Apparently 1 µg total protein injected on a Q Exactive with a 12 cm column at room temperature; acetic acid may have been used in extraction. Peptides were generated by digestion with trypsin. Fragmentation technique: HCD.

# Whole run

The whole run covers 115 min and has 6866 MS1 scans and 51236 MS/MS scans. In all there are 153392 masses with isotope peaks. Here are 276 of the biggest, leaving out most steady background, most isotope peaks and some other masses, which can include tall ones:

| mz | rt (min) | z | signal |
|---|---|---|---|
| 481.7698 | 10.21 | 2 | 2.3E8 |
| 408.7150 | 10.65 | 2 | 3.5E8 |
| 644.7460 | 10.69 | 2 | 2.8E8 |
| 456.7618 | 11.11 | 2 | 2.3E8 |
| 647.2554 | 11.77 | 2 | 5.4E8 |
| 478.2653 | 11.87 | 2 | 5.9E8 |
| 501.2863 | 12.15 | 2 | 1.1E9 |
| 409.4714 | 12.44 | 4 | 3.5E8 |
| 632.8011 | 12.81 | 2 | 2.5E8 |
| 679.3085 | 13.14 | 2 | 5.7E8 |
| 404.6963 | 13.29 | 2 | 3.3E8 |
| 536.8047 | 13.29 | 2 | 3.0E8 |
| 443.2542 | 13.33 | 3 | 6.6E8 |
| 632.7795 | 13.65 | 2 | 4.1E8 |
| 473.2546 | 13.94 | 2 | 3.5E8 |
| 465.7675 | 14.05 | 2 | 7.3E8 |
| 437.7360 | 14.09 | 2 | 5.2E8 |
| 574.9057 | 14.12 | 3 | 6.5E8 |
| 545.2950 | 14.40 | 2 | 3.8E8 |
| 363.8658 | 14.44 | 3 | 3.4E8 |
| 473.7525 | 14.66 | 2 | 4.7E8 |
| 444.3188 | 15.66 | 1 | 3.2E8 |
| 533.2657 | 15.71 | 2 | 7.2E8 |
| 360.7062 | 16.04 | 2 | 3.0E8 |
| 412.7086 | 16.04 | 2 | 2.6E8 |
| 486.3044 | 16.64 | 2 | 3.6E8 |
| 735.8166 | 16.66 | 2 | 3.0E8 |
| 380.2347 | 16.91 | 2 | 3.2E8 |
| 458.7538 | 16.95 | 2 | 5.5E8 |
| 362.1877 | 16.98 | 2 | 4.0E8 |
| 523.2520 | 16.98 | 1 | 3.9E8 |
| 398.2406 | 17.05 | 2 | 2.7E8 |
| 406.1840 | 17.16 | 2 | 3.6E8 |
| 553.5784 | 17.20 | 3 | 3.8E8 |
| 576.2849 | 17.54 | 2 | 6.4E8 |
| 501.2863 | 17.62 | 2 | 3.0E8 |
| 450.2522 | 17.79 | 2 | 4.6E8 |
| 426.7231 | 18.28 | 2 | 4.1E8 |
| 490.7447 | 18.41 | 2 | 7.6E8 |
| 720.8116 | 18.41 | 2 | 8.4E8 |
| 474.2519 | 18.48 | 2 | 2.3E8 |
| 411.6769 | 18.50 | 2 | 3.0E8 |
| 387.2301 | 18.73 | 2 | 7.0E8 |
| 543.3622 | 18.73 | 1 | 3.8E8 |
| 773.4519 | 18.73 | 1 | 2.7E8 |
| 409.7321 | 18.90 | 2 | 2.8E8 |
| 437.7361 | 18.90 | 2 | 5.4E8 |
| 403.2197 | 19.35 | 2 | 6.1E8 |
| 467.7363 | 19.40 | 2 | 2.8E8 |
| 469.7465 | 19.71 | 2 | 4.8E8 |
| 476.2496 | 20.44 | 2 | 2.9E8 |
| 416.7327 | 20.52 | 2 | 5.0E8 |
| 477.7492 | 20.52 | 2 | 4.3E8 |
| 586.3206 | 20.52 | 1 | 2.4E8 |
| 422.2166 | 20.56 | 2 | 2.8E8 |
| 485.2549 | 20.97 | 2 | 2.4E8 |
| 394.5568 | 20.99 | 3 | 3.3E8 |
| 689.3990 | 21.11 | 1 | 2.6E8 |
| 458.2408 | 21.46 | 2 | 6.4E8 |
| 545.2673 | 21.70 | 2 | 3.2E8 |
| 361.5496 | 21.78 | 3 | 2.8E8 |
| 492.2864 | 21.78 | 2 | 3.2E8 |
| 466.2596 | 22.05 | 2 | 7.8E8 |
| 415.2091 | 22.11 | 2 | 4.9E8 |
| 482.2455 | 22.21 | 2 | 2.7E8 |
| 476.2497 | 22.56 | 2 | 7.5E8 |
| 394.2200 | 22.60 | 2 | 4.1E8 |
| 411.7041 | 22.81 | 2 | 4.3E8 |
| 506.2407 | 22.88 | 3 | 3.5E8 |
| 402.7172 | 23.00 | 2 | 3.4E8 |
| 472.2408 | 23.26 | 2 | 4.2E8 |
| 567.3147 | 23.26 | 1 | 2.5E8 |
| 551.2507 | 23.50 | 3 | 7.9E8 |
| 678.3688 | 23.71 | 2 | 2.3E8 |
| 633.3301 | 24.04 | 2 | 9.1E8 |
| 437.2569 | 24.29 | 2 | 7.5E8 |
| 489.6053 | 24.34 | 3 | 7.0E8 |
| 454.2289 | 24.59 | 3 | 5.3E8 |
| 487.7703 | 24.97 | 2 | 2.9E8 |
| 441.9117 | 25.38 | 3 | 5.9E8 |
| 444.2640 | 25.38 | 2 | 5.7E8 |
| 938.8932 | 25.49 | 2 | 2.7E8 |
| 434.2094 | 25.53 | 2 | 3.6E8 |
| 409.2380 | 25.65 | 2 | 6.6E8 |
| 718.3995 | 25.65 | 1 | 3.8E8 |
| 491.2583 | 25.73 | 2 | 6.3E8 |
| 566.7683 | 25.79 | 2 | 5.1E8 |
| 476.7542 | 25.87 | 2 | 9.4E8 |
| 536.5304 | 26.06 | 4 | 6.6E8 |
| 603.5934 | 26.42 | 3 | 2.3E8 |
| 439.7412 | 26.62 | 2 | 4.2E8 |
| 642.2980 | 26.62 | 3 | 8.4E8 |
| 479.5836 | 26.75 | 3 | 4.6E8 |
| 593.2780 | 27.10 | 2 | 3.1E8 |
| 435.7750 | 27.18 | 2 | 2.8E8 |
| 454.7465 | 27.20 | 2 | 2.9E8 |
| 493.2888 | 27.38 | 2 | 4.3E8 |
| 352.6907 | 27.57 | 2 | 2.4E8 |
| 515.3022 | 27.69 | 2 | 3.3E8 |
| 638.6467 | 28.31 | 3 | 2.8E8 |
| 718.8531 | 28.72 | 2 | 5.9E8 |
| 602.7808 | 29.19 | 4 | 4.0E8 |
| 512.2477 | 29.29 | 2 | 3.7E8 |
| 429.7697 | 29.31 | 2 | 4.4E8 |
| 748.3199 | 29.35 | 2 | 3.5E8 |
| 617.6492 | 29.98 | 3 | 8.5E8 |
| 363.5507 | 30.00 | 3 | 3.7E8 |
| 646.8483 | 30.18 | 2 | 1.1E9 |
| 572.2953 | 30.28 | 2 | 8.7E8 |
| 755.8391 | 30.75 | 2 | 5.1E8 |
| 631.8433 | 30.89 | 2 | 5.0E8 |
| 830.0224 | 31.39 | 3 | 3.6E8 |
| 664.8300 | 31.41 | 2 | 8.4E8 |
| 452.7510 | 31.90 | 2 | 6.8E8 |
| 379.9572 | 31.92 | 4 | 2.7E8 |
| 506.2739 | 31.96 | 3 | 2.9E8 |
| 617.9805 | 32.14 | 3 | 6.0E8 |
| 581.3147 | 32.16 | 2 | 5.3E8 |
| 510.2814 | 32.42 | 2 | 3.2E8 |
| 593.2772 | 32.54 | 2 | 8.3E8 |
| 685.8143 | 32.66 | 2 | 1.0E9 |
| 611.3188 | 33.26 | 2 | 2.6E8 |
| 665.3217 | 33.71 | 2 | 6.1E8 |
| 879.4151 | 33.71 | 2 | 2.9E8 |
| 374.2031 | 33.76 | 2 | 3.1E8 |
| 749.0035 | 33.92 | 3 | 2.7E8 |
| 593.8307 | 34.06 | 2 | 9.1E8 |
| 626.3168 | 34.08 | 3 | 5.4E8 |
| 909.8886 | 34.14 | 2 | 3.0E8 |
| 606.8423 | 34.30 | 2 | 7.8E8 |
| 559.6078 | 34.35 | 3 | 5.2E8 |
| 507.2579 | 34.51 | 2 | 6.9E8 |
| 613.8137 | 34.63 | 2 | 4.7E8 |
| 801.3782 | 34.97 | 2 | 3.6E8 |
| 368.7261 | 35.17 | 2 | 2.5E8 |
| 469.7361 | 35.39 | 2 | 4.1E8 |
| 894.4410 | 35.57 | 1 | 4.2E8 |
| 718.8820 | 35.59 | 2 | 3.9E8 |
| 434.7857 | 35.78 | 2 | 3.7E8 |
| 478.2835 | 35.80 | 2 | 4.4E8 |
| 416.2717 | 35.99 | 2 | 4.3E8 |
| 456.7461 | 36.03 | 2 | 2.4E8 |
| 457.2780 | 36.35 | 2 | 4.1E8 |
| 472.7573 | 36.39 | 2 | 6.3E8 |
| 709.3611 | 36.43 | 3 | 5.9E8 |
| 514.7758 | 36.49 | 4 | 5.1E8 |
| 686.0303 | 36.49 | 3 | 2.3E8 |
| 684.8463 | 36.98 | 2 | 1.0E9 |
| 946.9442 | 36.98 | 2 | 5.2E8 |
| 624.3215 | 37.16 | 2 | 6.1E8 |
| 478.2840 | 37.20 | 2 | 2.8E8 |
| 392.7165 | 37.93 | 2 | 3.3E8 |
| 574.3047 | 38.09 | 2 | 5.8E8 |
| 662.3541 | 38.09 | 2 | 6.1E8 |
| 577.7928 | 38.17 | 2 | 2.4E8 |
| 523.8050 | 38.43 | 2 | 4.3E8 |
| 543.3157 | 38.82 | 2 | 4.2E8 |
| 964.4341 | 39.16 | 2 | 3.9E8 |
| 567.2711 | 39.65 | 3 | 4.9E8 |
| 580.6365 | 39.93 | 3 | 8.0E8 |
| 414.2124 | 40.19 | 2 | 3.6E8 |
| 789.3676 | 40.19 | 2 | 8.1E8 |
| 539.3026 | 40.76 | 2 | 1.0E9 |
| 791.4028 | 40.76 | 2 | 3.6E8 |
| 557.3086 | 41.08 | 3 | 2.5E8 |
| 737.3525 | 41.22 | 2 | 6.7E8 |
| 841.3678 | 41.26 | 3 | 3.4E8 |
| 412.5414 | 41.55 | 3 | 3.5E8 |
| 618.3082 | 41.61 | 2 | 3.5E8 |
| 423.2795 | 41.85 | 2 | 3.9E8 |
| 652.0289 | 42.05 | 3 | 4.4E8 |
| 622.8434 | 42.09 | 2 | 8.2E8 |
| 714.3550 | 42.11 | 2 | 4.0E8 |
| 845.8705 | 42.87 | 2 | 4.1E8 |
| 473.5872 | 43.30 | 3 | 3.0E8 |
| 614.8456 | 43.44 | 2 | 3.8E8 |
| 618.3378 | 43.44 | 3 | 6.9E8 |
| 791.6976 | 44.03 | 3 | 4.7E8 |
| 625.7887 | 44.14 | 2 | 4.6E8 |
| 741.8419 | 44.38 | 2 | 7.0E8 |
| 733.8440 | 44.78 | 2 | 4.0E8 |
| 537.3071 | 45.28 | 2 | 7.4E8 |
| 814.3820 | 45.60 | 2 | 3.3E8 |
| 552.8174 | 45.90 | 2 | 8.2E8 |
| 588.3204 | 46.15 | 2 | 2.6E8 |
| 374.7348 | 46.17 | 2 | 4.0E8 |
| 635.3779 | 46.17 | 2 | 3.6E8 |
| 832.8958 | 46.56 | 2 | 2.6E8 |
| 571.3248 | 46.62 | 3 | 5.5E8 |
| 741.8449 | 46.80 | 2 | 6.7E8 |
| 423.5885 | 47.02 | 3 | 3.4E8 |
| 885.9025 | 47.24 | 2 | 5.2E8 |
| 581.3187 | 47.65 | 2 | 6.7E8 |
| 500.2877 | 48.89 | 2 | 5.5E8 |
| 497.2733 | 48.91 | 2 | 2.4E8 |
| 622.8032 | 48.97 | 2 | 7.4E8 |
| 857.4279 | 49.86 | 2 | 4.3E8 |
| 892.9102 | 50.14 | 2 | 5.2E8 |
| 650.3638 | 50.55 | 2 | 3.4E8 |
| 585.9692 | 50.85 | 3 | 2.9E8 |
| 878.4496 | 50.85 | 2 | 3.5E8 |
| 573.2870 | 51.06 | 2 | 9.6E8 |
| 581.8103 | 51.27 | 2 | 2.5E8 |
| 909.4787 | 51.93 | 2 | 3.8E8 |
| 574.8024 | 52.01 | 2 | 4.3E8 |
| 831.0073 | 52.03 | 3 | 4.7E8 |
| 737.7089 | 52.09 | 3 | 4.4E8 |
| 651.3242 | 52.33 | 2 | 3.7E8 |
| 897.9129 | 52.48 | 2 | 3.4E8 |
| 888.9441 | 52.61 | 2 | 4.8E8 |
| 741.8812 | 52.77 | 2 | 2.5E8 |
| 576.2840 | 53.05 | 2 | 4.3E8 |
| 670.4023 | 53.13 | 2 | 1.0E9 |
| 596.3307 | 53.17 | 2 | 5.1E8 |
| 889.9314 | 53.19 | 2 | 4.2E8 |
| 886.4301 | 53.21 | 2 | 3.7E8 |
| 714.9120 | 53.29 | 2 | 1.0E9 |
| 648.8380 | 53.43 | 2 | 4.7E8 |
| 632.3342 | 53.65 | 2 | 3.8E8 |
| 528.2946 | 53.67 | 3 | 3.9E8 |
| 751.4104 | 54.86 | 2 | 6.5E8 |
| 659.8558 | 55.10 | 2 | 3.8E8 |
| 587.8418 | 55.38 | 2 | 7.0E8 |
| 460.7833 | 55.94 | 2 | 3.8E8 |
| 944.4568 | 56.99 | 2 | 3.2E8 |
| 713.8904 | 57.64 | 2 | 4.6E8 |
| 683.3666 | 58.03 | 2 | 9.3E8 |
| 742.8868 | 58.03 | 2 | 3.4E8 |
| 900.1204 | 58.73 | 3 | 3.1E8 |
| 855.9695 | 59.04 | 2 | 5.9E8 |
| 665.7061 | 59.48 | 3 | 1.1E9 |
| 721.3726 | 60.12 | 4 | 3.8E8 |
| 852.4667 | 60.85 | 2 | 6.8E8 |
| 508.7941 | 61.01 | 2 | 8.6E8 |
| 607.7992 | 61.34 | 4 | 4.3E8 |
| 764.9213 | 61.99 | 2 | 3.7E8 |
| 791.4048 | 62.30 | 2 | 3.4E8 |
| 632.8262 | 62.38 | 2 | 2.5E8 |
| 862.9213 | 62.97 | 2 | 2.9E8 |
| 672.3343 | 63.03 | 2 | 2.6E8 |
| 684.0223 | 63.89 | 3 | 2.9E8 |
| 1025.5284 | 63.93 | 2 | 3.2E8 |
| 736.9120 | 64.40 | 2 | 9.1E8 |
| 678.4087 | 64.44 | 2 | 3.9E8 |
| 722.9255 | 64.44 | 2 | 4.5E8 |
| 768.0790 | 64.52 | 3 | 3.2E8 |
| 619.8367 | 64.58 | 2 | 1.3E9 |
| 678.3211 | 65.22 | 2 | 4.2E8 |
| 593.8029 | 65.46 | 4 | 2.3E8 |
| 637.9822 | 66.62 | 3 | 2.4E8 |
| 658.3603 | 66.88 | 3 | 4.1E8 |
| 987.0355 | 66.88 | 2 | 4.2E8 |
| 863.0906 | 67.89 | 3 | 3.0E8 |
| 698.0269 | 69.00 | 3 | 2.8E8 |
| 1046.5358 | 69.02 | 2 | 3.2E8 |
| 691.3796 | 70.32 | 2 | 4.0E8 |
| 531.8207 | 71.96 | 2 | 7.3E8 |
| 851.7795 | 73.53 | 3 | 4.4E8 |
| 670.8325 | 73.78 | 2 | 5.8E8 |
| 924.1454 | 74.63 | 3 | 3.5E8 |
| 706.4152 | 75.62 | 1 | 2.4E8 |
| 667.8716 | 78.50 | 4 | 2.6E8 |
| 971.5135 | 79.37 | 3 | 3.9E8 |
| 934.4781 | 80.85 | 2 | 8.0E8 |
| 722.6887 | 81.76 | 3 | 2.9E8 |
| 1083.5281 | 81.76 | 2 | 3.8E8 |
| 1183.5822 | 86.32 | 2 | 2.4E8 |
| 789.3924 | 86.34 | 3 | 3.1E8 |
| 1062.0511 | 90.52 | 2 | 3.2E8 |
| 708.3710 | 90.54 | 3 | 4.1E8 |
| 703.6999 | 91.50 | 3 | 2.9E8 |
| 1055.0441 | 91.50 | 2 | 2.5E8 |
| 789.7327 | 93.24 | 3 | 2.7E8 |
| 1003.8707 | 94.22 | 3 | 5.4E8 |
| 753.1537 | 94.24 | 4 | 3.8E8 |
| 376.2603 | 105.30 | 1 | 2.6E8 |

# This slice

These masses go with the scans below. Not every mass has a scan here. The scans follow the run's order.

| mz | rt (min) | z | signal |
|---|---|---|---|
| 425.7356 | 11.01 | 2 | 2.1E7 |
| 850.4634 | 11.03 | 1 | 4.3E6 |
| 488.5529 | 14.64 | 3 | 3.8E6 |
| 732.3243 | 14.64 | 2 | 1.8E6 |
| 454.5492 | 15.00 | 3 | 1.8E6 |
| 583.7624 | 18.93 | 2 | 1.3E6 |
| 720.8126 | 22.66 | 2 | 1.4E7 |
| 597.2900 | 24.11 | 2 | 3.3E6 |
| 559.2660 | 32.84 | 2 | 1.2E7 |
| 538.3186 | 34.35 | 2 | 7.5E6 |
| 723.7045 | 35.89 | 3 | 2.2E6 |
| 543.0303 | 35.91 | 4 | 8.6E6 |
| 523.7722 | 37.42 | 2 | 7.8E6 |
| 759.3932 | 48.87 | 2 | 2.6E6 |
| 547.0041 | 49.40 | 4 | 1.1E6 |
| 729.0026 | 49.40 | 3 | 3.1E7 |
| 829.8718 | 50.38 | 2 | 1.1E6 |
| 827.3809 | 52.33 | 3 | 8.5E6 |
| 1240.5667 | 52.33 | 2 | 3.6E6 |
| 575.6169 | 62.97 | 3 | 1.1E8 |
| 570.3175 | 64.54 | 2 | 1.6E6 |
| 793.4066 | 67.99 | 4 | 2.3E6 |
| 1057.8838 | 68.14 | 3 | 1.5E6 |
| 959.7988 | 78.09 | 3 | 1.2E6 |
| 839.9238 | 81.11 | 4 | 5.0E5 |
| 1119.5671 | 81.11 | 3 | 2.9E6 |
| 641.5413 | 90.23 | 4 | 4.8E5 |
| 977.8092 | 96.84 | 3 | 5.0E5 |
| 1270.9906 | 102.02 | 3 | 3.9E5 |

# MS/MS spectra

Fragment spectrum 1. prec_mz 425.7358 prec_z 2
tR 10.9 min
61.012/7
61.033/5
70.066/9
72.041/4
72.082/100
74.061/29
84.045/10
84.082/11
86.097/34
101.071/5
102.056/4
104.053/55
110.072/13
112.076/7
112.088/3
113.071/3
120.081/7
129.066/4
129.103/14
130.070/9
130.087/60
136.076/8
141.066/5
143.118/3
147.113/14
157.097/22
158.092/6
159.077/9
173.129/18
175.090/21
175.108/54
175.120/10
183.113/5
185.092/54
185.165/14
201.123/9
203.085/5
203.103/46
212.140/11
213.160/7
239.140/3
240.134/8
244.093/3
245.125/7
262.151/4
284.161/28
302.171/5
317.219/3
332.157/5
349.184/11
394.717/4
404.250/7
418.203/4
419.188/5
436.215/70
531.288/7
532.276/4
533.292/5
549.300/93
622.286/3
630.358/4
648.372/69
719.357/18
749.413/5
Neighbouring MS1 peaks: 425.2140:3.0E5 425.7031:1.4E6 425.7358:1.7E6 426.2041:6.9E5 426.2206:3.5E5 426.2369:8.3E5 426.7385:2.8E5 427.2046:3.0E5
Top hit: TTVLSSSR - high
Assignments: 72.082 (imm V); 74.061 (a1); 86.097 (imm L/I); 112.088 (imm R-NH3); 158.092 (y1-NH3); 173.129 (int TV-CO); 175.108 (a2); 175.120 (y1); 183.113 (int TV-H2O); 185.092 (b2-H2O); 185.165 (int VL-CO); 201.123 (int TV); 203.103 (b2); 213.160 (int VL); 245.125 (y2-NH3); 262.151 (y2); 284.161 (b3-H2O); 302.171 (b3); 332.157 (y3-NH3); 349.184 (y3); 418.203 (y4-H2O); 419.188 (y4-NH3); 436.215 (y4); 531.288 (y5-H2O); 532.276 (y5-NH3); 549.300 (y5); 630.358 (y6-H2O); 648.372 (y6); 749.413 (y7)
Probably mixed in: MADESGIK, 2+, precursor 425.70. Ions: 147.113 (y1); 203.085 (b2); 317.219 (y3); 404.250 (y4); 533.292 (y5); 719.357 (y7)

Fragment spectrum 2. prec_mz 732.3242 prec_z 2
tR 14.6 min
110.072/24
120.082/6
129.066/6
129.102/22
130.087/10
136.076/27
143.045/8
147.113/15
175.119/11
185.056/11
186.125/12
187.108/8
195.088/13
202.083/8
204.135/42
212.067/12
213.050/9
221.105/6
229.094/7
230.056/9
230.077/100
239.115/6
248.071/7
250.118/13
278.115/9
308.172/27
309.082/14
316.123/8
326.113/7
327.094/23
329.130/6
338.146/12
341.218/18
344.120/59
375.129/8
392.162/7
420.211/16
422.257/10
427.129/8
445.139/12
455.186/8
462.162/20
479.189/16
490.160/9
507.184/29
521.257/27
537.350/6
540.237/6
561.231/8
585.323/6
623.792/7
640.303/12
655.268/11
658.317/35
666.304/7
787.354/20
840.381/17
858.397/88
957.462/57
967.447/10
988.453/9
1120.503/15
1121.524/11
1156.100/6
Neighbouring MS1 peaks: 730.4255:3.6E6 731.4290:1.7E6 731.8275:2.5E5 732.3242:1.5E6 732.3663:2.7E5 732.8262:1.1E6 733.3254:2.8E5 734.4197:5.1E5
Top hit: DNNYVAEHTTDGK - high
Assignments: 110.072 (imm H); 129.102 (y1-H2O); 130.087 (y1-NH3); 136.076 (imm Y); 147.113 (y1); 186.125 (y2-H2O); 187.108 (y2-NH3); 202.083 (a2); 204.135 (y2); 212.067 (b2-H2O); 213.050 (b2-NH3); 221.105 (int HT-H2O); 229.094 (int NN); 230.077 (b2); 239.115 (int HT); 250.118 (int NY-CO); 278.115 (int NY); 316.123 (a3); 326.113 (b3-H2O); 327.094 (b3-NH3); 338.146 (int AEH); 344.120 (b3); 420.211 (y4); 455.186 (int HTTD); 479.189 (a4); 490.160 (b4-NH3); 507.184 (b4); 521.257 (y5); 640.303 (y6-H2O); 658.317 (y6); 666.304 (y12-NH3++); 787.354 (y7); 840.381 (y8-H2O); 858.397 (y8); 957.462 (y9)

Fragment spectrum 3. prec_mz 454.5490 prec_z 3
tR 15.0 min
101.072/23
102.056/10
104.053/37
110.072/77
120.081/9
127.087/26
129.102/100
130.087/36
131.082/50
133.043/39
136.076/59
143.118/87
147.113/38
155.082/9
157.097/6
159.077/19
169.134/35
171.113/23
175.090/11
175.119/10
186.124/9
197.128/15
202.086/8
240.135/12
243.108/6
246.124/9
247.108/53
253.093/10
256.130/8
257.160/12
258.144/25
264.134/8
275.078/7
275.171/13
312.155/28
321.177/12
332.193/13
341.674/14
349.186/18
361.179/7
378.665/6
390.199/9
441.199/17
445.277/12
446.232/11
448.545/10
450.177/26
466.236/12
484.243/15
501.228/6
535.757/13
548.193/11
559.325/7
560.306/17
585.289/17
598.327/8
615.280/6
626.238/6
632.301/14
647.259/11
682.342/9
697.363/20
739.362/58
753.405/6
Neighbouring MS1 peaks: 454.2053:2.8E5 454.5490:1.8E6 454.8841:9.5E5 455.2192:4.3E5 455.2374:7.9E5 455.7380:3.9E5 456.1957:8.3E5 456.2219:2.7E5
Top hit: QYC(cam)NVHDIGQK - high
Assignments: 101.072 (a1); 110.072 (imm H); 129.102 (y1-H2O); 130.087 (y1-NH3); 133.043 (imm C(cam)); 136.076 (imm Y); 147.113 (y1); 257.160 (y2-H2O); 258.144 (y2-NH3); 264.134 (a2); 275.171 (y2); 332.193 (y3); 349.186 (y6++); 445.277 (y4); 448.545 (parent-H2O+++); 450.177 (b7-H2O++); 535.757 (y9++); 548.193 (b4-H2O); 560.306 (y5); 647.259 (b5-H2O); 697.363 (y6)
Probably mixed in: GIGPTYSSK, 2+, precursor 455.24. Ions: 171.113 (b2); 321.177 (y3); 484.243 (y4); 585.289 (y5); 682.342 (y6); 739.362 (y7)

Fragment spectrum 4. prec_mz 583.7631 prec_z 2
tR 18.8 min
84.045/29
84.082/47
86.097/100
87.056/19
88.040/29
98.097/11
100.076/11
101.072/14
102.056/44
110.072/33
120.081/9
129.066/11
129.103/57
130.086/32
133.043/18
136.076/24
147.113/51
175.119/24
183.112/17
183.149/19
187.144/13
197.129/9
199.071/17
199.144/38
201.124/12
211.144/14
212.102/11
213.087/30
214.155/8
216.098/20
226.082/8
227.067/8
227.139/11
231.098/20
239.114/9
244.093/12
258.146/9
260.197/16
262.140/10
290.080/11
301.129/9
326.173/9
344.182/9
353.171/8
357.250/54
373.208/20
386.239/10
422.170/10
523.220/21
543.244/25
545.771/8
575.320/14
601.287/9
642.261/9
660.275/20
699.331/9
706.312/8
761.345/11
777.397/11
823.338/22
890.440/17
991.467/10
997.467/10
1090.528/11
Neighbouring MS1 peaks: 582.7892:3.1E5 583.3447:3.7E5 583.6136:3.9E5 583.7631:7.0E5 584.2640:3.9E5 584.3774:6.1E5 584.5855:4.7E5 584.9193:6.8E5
Top hit: (ac)-STLYHTC(cam)DK - high
Assignments: 84.082 (imm K-NH3); 86.097 (imm L/I); 88.040 (imm D); 102.056 (a1); 110.072 (imm H); 129.103 (y1-H2O); 130.086 (y1-NH3); 133.043 (imm C(cam)); 136.076 (imm Y); 147.113 (y1); 213.087 (b2-H2O); 231.098 (b2); 262.140 (y2); 326.173 (b3-H2O); 344.182 (b3); 422.170 (y3); 523.220 (y4); 642.261 (y5-H2O); 660.275 (y5); 823.338 (y6)

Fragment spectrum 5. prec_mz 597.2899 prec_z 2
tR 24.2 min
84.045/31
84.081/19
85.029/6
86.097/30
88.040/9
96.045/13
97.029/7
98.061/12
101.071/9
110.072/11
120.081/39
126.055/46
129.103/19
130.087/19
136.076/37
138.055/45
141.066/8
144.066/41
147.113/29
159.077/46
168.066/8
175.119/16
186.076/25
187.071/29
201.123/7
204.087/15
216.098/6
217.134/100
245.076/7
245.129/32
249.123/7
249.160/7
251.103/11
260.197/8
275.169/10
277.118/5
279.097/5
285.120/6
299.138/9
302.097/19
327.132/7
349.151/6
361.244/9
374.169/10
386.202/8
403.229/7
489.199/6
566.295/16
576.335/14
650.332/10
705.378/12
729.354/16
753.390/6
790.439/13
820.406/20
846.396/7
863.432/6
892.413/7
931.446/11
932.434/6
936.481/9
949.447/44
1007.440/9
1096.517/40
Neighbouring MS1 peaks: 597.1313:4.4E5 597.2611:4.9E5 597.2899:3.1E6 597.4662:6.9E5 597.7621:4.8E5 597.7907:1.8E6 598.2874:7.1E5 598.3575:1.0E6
Top hit: PFEDESQTLK - high
Assignments: 84.045 (imm E-H2O); 84.081 (imm K-NH3); 86.097 (imm L/I); 88.040 (imm D); 101.071 (imm Q); 120.081 (imm F); 129.103 (y1-H2O); 130.087 (y1-NH3); 147.113 (y1); 217.134 (a2); 245.129 (b2); 260.197 (y2); 361.244 (y3); 374.169 (b3); 489.199 (b4); 576.335 (y5); 705.378 (y6); 820.406 (y7); 931.446 (y8-H2O); 949.447 (y8); 1096.517 (y9)

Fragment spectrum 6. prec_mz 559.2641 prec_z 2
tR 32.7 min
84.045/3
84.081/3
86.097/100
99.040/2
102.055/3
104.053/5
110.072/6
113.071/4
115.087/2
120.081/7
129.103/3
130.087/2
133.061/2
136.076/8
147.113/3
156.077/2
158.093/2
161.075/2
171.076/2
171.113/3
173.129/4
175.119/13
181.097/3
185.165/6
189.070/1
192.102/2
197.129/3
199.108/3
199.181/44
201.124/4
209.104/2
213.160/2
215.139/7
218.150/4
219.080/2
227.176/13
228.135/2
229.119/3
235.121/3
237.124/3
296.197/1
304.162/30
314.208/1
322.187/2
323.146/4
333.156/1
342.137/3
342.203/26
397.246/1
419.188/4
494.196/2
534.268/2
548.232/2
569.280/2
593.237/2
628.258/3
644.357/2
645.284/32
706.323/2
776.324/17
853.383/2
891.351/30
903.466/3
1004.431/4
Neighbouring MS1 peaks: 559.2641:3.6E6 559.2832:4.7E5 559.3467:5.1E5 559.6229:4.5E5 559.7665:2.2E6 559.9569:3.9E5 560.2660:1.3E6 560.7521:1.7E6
Top hit: LLDMPEDER - high
Assignments: 84.045 (imm E-H2O); 86.097 (imm L/I); 102.055 (imm E); 104.053 (imm M); 158.093 (y1-NH3); 175.119 (y1); 199.181 (a2); 201.124 (int LD-CO); 227.176 (b2); 229.119 (int LD); 304.162 (y2); 314.208 (a3); 323.146 (y5++); 342.203 (b3); 419.188 (y3); 548.232 (y4); 628.258 (y5-NH3); 645.284 (y5); 776.324 (y6); 891.351 (y7); 1004.431 (y8)

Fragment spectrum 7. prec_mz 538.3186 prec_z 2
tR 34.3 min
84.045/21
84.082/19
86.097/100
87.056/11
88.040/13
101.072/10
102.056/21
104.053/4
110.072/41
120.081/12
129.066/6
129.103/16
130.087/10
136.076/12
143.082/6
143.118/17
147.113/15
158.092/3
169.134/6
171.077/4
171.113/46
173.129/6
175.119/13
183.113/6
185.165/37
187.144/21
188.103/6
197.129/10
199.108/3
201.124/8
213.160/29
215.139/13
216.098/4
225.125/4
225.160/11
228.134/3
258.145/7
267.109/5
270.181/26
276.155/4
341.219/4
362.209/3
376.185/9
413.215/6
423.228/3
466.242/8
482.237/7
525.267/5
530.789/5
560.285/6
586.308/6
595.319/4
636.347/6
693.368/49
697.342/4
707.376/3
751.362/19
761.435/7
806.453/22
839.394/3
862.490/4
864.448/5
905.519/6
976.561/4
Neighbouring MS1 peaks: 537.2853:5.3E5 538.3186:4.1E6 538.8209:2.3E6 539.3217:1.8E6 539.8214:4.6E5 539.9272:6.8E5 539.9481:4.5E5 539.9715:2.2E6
Top hit: VAVIGVAGAYR - high
Assignments: 86.097 (imm L/I); 136.076 (imm Y); 143.118 (a2); 158.092 (y1-NH3); 171.113 (b2); 175.119 (y1); 228.134 (int GVA); 270.181 (b3); 341.219 (int AVIG); 466.242 (y4); 636.347 (y6); 693.368 (y7); 806.453 (y8); 905.519 (y9); 976.561 (y10)

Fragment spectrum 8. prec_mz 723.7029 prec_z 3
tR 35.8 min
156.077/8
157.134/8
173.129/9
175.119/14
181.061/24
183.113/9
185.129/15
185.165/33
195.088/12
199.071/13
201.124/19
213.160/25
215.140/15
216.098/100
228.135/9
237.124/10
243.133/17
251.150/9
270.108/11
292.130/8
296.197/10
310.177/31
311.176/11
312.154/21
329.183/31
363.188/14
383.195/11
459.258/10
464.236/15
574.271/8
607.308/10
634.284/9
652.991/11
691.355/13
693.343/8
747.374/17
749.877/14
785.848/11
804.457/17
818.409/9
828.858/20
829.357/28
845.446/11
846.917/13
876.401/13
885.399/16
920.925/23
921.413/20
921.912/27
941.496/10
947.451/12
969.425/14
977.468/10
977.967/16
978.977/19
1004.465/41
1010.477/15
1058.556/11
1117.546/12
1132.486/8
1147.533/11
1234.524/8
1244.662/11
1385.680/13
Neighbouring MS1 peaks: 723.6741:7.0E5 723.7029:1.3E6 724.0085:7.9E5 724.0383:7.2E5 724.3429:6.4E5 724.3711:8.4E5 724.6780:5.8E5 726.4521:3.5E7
Top hit: IVTYGHLGDGNTHLNITSEK - high
Assignments: 185.165 (a2); 213.160 (b2); 296.197 (b3-H2O); 329.183 (int NIT); 363.188 (y3); 459.258 (b4-H2O); 464.236 (y4); 607.308 (y11++); 691.355 (y6); 693.343 (y13++); 749.877 (y14++); 804.457 (y7); 818.409 (y15++); 846.917 (y16++); 941.496 (y8); 978.977 (y18++); 1385.680 (y13)

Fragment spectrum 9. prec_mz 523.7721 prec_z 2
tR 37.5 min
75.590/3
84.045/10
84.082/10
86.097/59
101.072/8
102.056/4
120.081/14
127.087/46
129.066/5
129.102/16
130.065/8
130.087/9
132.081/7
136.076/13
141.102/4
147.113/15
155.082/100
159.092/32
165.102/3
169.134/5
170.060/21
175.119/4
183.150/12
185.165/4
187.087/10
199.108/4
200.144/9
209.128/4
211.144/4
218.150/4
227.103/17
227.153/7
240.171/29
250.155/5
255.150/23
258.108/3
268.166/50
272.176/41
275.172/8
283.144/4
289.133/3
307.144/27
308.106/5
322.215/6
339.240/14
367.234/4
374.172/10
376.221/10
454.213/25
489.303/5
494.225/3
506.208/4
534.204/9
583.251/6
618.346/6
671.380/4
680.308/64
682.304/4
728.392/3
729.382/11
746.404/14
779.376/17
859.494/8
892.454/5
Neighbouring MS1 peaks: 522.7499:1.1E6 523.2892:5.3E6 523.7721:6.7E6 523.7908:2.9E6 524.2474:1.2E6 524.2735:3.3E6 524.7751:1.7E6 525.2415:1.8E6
Top hit: GPIVPEFC(cam)K - high
Assignments: 84.045 (imm E-H2O); 84.082 (imm K-NH3); 86.097 (imm L/I); 102.056 (imm E); 120.081 (imm F); 127.087 (a2); 129.102 (y1-H2O); 130.087 (y1-NH3); 147.113 (y1); 155.082 (b2); 183.150 (int PI-CO); 199.108 (int PE-CO); 211.144 (int PI); 227.103 (int PE); 240.171 (a3); 250.155 (b3-H2O); 268.166 (b3); 289.133 (y2-H2O); 307.144 (y2); 308.106 (int FC(cam)); 339.240 (a4); 367.234 (b4); 374.172 (int PEF); 454.213 (y3); 534.204 (int PEFC(cam)); 583.251 (y4); 680.308 (y5); 779.376 (y6); 892.454 (y7)

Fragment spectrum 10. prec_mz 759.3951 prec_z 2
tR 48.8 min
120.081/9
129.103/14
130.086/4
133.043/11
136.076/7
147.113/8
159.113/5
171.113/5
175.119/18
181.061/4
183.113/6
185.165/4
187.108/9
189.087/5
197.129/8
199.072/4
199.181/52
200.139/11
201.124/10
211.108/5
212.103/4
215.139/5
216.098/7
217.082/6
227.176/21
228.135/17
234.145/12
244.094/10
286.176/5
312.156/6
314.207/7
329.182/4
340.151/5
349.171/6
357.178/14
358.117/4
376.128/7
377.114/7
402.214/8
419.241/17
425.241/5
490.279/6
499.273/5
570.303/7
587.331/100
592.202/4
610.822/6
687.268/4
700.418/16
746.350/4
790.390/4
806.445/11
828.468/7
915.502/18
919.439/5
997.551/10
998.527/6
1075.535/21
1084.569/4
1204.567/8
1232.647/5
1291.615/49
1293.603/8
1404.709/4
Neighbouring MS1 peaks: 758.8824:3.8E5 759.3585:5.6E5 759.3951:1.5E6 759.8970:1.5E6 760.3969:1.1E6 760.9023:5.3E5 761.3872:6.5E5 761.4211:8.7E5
Top hit: ILSEC(cam)SQIPAPFR - high
Assignments: 120.081 (imm F); 133.043 (imm C(cam)); 175.119 (y1); 183.113 (int LS-H2O); 189.087 (int SE-CO); 199.072 (int SE-H2O); 199.181 (a2); 201.124 (int LS); 216.098 (int SQ); 217.082 (int SE); 227.176 (b2); 314.207 (b3); 329.182 (int SQI); 358.117 (int C(cam)SQ-H2O); 376.128 (int C(cam)SQ); 377.114 (int SEC(cam)); 402.214 (y3-NH3); 419.241 (y3); 425.241 (b4-H2O); 490.279 (y4); 570.303 (y5-NH3); 587.331 (y5); 700.418 (y6); 828.468 (y7); 915.502 (y8); 1075.535 (y9); 1204.567 (y10); 1291.615 (y11); 1404.709 (y12)

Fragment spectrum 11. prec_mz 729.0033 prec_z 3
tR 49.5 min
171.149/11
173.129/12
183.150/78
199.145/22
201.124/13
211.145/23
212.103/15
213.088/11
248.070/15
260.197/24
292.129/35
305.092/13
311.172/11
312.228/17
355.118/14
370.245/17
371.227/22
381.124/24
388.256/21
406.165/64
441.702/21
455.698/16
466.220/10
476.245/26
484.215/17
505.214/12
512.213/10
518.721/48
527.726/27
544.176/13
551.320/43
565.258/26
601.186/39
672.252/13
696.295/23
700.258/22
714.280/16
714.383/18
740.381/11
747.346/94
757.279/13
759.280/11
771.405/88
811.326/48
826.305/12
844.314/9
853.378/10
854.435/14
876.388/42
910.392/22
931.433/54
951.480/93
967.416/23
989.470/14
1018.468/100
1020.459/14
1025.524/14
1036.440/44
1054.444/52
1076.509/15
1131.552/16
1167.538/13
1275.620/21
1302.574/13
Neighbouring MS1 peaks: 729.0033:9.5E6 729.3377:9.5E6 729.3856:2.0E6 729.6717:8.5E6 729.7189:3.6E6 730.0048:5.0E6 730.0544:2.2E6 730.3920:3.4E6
Top hit: PIGC(cam)HMDVGSLSC(cam)GYYQIK - high
Assignments: 173.129 (int SL-CO); 183.150 (a2); 201.124 (int SL); 211.145 (b2); 248.070 (int SC(cam)); 260.197 (y2); 292.129 (int YQ); 305.092 (int SC(cam)G); 355.118 (int GC(cam)H); 370.245 (y3-H2O); 371.227 (y3-NH3); 381.124 (int C(cam)GY); 388.256 (y3); 406.165 (b7++); 455.698 (b8++); 466.220 (y7++); 484.215 (b9++); 512.213 (int GYYQ); 518.721 (b10-H2O++); 527.726 (b10++); 551.320 (y4); 565.258 (b5); 696.295 (b6); 714.383 (y5); 771.405 (y6); 811.326 (b7); 910.392 (b8); 931.433 (y7); 967.416 (b9); 1018.468 (y8); 1036.440 (b10-H2O); 1054.444 (b10); 1131.552 (y9); 1167.538 (b11); 1275.620 (y11)

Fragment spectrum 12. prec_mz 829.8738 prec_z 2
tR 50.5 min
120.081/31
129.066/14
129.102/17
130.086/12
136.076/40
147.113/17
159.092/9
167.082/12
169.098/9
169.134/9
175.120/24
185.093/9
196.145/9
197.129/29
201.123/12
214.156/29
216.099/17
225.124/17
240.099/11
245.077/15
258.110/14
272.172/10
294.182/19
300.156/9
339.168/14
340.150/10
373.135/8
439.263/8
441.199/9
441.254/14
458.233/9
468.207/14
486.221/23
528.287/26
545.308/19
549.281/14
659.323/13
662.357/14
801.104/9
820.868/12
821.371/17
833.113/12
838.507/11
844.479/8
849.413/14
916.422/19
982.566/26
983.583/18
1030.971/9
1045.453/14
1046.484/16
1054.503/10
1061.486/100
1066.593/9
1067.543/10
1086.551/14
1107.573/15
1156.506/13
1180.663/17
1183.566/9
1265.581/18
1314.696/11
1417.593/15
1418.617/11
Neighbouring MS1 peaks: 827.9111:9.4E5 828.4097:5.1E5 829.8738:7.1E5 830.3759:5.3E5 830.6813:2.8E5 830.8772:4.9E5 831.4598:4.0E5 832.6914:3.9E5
Top hit: QLDEQEEQMSFFK - high
Assignments: 120.081 (imm F); 129.102 (y1-H2O); 130.086 (y1-NH3); 147.113 (y1); 214.156 (a2); 225.124 (b2-NH3); 294.182 (y2); 339.168 (b3-H2O); 340.150 (b3-NH3); 373.135 (int DEQ); 441.254 (y3); 468.207 (b4-H2O); 486.221 (b4); 528.287 (y4); 659.323 (y5); 820.868 (parent-H2O++); 821.371 (parent-NH3++); 916.422 (y7); 1045.453 (y8); 1156.506 (y9-NH3); 1417.593 (y11)

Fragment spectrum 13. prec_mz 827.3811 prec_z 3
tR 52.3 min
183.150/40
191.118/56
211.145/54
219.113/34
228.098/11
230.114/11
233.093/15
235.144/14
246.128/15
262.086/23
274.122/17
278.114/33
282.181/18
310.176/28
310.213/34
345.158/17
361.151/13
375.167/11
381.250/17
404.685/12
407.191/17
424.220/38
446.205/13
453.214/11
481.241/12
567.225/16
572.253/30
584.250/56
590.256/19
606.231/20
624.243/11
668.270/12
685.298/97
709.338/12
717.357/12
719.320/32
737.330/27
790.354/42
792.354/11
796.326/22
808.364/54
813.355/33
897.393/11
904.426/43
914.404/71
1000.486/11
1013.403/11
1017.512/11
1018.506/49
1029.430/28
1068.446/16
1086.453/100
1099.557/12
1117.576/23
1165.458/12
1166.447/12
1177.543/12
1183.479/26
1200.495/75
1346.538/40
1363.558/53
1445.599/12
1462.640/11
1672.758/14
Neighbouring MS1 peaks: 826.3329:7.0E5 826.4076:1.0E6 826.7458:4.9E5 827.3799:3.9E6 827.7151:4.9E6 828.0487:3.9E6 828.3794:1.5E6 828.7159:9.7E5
Top hit: AFSGTC(cam)IAPLVYNGDTQTC(cam)NYK - high
Assignments: 183.150 (int PL-CO); 191.118 (a2); 211.145 (int PL); 219.113 (b2); 230.114 (int TQ); 246.128 (int C(cam)I-CO); 262.086 (int TC(cam)); 274.122 (int C(cam)I); 278.114 (int YN); 282.181 (int IAP); 310.176 (y2); 310.213 (int PLV); 345.158 (b4-H2O); 375.167 (int TC(cam)I); 381.250 (int APLV); 407.191 (y3-NH3); 424.220 (y3); 446.205 (b5-H2O); 567.225 (y4-NH3); 584.250 (y4); 606.231 (b6-H2O); 624.243 (b6); 668.270 (y5-NH3); 685.298 (y5); 709.338 (a7); 719.320 (b7-H2O); 737.330 (b7); 790.354 (b8-H2O); 796.326 (y6-NH3); 808.364 (b8); 813.355 (y6); 914.404 (y7); 1000.486 (b10-H2O); 1018.506 (b10); 1029.430 (y8); 1068.446 (y9-H2O); 1086.453 (y9); 1099.557 (b11-H2O); 1117.576 (b11); 1183.479 (y10-NH3); 1200.495 (y10); 1346.538 (y11-NH3); 1363.558 (y11); 1445.599 (y12-NH3); 1462.640 (y12); 1672.758 (y14)

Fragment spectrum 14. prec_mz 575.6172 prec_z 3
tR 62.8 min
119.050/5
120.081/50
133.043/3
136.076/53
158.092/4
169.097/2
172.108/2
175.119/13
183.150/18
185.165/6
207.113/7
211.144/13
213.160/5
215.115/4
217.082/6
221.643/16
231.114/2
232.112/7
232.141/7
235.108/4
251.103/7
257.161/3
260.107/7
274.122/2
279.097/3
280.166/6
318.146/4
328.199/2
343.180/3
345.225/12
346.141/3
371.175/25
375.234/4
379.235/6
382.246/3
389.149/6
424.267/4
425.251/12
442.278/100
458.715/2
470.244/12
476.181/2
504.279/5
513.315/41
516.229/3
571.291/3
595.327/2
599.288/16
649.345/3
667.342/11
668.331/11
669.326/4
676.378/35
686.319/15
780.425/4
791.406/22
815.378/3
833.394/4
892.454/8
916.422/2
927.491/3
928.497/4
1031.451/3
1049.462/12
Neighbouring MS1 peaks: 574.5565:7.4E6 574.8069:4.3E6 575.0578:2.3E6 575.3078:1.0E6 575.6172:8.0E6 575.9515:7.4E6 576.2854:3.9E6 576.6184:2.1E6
Top hit: no confident match
Seems to contain ions of: VLAQGIHFSASNAAFLYETVR, 4+, precursor 574.31. Ions: 175.119 (y1); 213.160 (b2); 375.234 (y3); 504.279 (y4); 667.342 (y5); 780.425 (y6); 927.491 (y7)

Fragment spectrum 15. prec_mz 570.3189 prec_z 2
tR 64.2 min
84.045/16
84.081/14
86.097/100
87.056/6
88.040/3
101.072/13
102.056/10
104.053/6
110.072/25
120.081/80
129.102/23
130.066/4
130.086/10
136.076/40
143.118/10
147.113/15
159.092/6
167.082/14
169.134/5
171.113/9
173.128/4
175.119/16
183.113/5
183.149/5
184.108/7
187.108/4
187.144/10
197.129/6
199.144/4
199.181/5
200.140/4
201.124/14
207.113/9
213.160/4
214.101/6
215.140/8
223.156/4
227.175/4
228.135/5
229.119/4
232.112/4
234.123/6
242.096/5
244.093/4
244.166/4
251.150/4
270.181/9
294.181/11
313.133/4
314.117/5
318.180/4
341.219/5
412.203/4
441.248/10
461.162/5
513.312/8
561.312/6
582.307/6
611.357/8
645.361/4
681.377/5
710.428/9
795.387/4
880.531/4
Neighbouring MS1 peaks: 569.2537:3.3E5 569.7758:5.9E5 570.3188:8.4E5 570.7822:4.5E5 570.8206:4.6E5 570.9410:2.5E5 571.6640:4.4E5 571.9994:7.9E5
Top hit: QMAVVAVFFK - high
Assignments: 84.045 (imm Q-NH3); 84.081 (imm K-NH3); 101.072 (a1); 104.053 (imm M); 120.081 (imm F); 129.102 (y1-H2O); 130.086 (y1-NH3); 147.113 (y1); 232.112 (a2); 242.096 (b2-H2O); 270.181 (int AVV); 294.181 (y2); 313.133 (b3-H2O); 314.117 (b3-NH3); 318.180 (int AVF); 341.219 (int AVVA); 412.203 (b4-H2O); 441.248 (y3); 561.312 (parent-H2O++); 582.307 (b6-H2O); 611.357 (y5); 681.377 (b7-H2O); 710.428 (y6); 880.531 (y8)

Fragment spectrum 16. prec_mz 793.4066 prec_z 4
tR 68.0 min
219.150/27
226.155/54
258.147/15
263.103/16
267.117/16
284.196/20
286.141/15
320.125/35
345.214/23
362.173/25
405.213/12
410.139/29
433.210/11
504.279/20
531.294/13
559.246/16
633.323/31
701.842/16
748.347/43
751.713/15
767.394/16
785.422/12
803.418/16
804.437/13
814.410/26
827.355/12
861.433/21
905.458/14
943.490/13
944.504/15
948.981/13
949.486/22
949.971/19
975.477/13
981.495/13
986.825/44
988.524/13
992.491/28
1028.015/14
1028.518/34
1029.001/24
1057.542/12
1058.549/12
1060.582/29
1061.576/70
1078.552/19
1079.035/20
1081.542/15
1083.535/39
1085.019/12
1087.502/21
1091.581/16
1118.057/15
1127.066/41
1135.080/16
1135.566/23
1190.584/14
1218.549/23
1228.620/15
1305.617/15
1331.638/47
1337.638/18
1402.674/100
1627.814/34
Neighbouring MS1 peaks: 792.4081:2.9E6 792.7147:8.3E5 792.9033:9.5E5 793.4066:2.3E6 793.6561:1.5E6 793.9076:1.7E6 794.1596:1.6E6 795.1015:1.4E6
Top hit: VIGSTEESVHFLMLPKPDESLIDETVER - fairly high
Assignments: 258.147 (int IGS); 504.279 (y4); 633.323 (y5); 701.842 (y12++); 748.347 (y6); 814.410 (y14++); 861.433 (y7); 986.825 (y26+++); 1057.542 (y18-H2O++); 1135.080 (y19++); 1190.584 (y10); 1305.617 (y11); 1402.674 (y12); 1627.814 (y14)

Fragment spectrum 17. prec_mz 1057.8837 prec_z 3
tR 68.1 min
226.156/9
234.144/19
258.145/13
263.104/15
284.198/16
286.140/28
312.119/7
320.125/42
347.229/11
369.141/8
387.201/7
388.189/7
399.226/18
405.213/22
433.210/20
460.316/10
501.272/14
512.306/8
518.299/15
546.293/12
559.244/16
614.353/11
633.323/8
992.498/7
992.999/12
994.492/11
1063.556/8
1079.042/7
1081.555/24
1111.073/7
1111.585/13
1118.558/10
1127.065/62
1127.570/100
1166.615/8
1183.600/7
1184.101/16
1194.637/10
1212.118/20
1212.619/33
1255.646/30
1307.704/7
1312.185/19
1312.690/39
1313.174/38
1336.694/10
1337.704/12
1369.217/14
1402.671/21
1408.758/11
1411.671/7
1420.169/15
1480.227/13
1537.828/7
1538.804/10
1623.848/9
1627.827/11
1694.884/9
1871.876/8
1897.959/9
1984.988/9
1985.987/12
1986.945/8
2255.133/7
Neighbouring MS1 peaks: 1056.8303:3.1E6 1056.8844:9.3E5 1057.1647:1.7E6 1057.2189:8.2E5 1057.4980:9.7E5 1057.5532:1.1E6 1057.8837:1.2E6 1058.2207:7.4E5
Top hit: VIGSTEESVHFLMLPKPDESLIDETVER as its M+1 isotope - very low; else IGSFAEPSSVSFSSKEALSFPHLHLRGQR - very low
Assignments (first sequence): 633.323 (y5); 992.999 (y17++); 1212.118 (b22++); 1212.619 (b22++ M+1); 1402.671 (y12); 1627.827 (y14); 1984.988 (y17); 1985.987 (y17 M+1)

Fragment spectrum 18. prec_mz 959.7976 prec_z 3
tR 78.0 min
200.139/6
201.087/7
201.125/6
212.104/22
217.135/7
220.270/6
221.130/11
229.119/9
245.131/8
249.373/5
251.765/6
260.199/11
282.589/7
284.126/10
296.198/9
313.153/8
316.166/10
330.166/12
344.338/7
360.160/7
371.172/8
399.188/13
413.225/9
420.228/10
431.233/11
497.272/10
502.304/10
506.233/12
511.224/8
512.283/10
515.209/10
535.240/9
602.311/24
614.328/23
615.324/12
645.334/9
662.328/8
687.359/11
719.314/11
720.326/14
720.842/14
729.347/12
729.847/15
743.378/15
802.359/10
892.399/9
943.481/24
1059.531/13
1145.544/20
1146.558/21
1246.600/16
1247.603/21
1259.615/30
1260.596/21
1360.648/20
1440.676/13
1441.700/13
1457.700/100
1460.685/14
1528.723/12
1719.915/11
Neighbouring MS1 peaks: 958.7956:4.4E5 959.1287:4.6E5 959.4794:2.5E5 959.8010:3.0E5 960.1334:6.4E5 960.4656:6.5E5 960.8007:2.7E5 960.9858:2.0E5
Top hit: VSFPVPSWYGQTAPNTSDSLEYYLR - fairly high
Assignments: 313.153 (int PNT); 316.166 (b3-H2O); 330.166 (int SLE); 371.172 (int PSW); 413.225 (b4-H2O); 431.233 (b4); 512.283 (b5-H2O); 515.209 (int PNTSD); 614.328 (y4); 719.314 (int PSWYGQ); 720.842 (y12-NH3++); 729.347 (y12++); 729.847 (y12++ M+1); 743.378 (y5); 943.481 (y7); 1145.544 (y9); 1246.600 (y10); 1247.603 (y10 M+1); 1360.648 (y11); 1440.676 (y12-NH3); 1457.700 (y12); 1528.723 (y13)

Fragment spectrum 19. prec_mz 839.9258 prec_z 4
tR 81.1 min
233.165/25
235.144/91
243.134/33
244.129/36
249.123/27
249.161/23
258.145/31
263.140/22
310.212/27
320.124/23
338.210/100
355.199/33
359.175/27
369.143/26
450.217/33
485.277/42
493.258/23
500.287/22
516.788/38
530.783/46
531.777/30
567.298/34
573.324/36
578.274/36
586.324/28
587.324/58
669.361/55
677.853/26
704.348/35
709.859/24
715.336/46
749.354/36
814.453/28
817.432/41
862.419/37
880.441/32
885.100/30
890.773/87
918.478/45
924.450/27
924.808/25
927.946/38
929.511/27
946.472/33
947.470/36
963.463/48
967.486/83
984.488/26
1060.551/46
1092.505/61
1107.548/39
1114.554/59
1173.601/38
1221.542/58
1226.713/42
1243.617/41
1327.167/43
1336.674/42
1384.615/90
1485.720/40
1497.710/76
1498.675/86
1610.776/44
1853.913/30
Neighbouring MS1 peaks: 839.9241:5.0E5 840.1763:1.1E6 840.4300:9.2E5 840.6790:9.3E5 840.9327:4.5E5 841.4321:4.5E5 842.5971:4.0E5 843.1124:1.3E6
Top hit: (pyro)-QLLFTTPNLNQHISGVILYEETFHQSTDK - high
Assignments: 244.129 (y2-H2O); 249.123 (int FT); 258.145 (int ISG); 310.212 (a3); 338.210 (b3); 450.217 (y4); 485.277 (b4); 493.258 (int LNQH); 578.274 (y5); 586.324 (b5); 669.361 (b6-H2O); 704.348 (int PNLNQH); 715.336 (y6); 749.354 (y12++); 862.419 (y7); 880.441 (b8-H2O); 890.773 (y23+++); 924.450 (y24+++); 963.463 (y8); 1092.505 (y9); 1107.548 (y19-H2O++); 1221.542 (y10); 1327.167 (y23-NH3++); 1384.615 (y11); 1497.710 (y12); 1610.776 (y13); 1853.913 (y16)

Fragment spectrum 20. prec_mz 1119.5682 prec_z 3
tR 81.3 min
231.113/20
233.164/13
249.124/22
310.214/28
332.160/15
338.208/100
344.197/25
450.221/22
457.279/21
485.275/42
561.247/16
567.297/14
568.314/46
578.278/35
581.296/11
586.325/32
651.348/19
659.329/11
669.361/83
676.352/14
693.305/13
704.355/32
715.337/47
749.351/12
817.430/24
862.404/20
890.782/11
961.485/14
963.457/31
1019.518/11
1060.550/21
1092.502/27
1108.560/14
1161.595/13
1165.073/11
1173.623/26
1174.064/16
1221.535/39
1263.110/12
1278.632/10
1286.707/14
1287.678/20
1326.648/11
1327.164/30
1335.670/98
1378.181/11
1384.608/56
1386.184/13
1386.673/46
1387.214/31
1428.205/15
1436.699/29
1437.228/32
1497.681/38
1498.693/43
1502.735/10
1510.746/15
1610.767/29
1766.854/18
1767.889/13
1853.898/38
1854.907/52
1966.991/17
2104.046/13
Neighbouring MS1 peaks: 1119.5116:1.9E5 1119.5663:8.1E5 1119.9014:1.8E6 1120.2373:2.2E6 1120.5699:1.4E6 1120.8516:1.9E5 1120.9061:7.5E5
Same neutral mass as scan 19, at another charge and at about the same time. Recurring here: scan 19's y8, y9, y10, y11, y12, y12++, y13 and y16.
Top hit: (pyro)-QLLFTTPNLNQHISGVILYEETFHQSTDK - high
Assignments: 231.113 (int FT-H2O); 249.124 (int FT); 310.214 (a3); 338.208 (b3); 450.221 (y4); 457.279 (a4); 485.275 (b4); 561.247 (y5-NH3); 568.314 (b5-H2O); 578.278 (y5); 586.325 (b5); 669.361 (b6-H2O); 715.337 (y6); 749.351 (y12++); 862.404 (y7); 963.457 (y8); 1092.502 (y9); 1108.560 (b10-NH3); 1165.073 (y20-NH3++); 1221.535 (y10); 1278.632 (y22-NH3++); 1326.648 (y23-H2O++); 1327.164 (y23-NH3++); 1335.670 (y23++); 1384.608 (y11); 1386.184 (y24++); 1428.205 (y25-NH3++); 1436.699 (y25++); 1497.681 (y12); 1498.693 (y12 M+1); 1610.767 (y13); 1766.854 (y15); 1853.898 (y16); 1854.907 (y16 M+1); 1966.991 (y17); 2104.046 (y18)

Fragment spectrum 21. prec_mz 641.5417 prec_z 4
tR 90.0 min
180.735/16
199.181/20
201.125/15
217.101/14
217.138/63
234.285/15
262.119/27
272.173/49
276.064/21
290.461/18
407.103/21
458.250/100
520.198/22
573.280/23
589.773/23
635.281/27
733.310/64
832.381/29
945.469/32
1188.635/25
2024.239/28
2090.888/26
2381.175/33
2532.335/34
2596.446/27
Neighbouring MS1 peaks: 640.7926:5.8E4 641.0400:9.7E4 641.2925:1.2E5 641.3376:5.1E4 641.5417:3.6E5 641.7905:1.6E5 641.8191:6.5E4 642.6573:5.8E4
Top hit: not identified

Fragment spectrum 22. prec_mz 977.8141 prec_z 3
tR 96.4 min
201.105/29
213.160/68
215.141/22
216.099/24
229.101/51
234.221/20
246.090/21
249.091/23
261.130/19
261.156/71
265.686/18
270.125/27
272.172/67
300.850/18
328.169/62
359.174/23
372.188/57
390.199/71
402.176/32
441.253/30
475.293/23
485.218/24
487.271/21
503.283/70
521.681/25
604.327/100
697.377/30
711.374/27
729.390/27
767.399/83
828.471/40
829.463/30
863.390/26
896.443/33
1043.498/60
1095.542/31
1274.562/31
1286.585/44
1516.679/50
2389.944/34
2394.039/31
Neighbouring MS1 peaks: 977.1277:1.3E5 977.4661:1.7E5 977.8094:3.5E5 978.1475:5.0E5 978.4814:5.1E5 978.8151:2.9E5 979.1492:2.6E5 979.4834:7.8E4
Top hit: VLSQWTLPMVLM(ox)TEQDFEYTLENK - low; else VLSQWTLPM(ox)VLMTEQDFEYTLENK - very low
Assignments (first sequence): 201.105 (int PM-CO); 213.160 (b2); 215.141 (int TL); 216.099 (int SQ); 229.101 (int PM); 249.091 (int M(ox)T); 261.156 (y2); 328.169 (int PMV); 372.188 (y3-H2O); 390.199 (y3); 402.176 (int SQW); 441.253 (int LPMV); 503.283 (y4); 604.327 (y5); 697.377 (b6-H2O); 767.399 (y6); 828.471 (b7); 896.443 (y7); 1043.498 (y8); 1286.585 (y10); 1516.679 (y12)

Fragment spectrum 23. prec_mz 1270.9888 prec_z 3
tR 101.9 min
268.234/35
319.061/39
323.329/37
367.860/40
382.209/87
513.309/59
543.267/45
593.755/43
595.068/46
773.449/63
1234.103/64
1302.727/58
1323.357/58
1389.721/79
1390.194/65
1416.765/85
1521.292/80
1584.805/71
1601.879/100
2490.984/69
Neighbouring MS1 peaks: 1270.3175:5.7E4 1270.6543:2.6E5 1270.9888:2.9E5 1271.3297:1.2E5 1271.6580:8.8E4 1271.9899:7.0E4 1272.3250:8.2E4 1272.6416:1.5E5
Top hit: AISQIQEYVDYYGGSGVQHIALNTSDIITAIEALR as its M+2 isotope - low
Assignments: 382.209 (b4-H2O); 513.309 (b5); 773.449 (y7); 1302.727 (y12); 1416.765 (y13); 1584.805 (y29++)

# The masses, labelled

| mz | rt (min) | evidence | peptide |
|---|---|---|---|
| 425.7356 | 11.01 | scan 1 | TTVLSSSR |
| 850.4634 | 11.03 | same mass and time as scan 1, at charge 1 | TTVLSSSR |
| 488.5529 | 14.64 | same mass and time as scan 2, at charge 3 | DNNYVAEHTTDGK |
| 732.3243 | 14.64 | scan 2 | DNNYVAEHTTDGK |
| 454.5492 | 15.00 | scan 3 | QYC(cam)NVHDIGQK |
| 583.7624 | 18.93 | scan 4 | (ac)-STLYHTC(cam)DK |
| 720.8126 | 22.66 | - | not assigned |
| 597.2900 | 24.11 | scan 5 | PFEDESQTLK |
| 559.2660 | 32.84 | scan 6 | LLDMPEDER |
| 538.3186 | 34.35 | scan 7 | VAVIGVAGAYR |
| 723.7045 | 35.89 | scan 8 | IVTYGHLGDGNTHLNITSEK |
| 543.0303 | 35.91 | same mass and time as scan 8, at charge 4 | IVTYGHLGDGNTHLNITSEK |
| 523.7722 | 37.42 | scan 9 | GPIVPEFC(cam)K |
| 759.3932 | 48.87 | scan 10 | ILSEC(cam)SQIPAPFR |
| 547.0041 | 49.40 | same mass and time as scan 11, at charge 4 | PIGC(cam)HMDVGSLSC(cam)GYYQIK |
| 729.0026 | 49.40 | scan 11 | PIGC(cam)HMDVGSLSC(cam)GYYQIK |
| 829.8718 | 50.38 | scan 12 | QLDEQEEQMSFFK |
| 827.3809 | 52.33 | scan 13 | AFSGTC(cam)IAPLVYNGDTQTC(cam)NYK |
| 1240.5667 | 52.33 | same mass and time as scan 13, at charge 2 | AFSGTC(cam)IAPLVYNGDTQTC(cam)NYK |
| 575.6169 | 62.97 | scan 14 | not assigned |
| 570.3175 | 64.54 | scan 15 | QMAVVAVFFK |
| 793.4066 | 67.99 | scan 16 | VIGSTEESVHFLMLPKPDESLIDETVER |
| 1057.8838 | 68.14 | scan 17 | VIGSTEESVHFLMLPKPDESLIDETVER as its M+1 isotope (only a guess) |
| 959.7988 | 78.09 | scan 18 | VSFPVPSWYGQTAPNTSDSLEYYLR |
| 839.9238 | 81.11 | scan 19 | (pyro)-QLLFTTPNLNQHISGVILYEETFHQSTDK |
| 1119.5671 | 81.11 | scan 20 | (pyro)-QLLFTTPNLNQHISGVILYEETFHQSTDK |
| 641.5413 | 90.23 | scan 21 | not assigned |
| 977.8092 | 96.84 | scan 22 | VLSQWTLPMVLM(ox)TEQDFEYTLENK (site uncertain) |
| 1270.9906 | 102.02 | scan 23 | AISQIQEYVDYYGGSGVQHIALNTSDIITAIEALR as its M+2 isotope (uncertain) |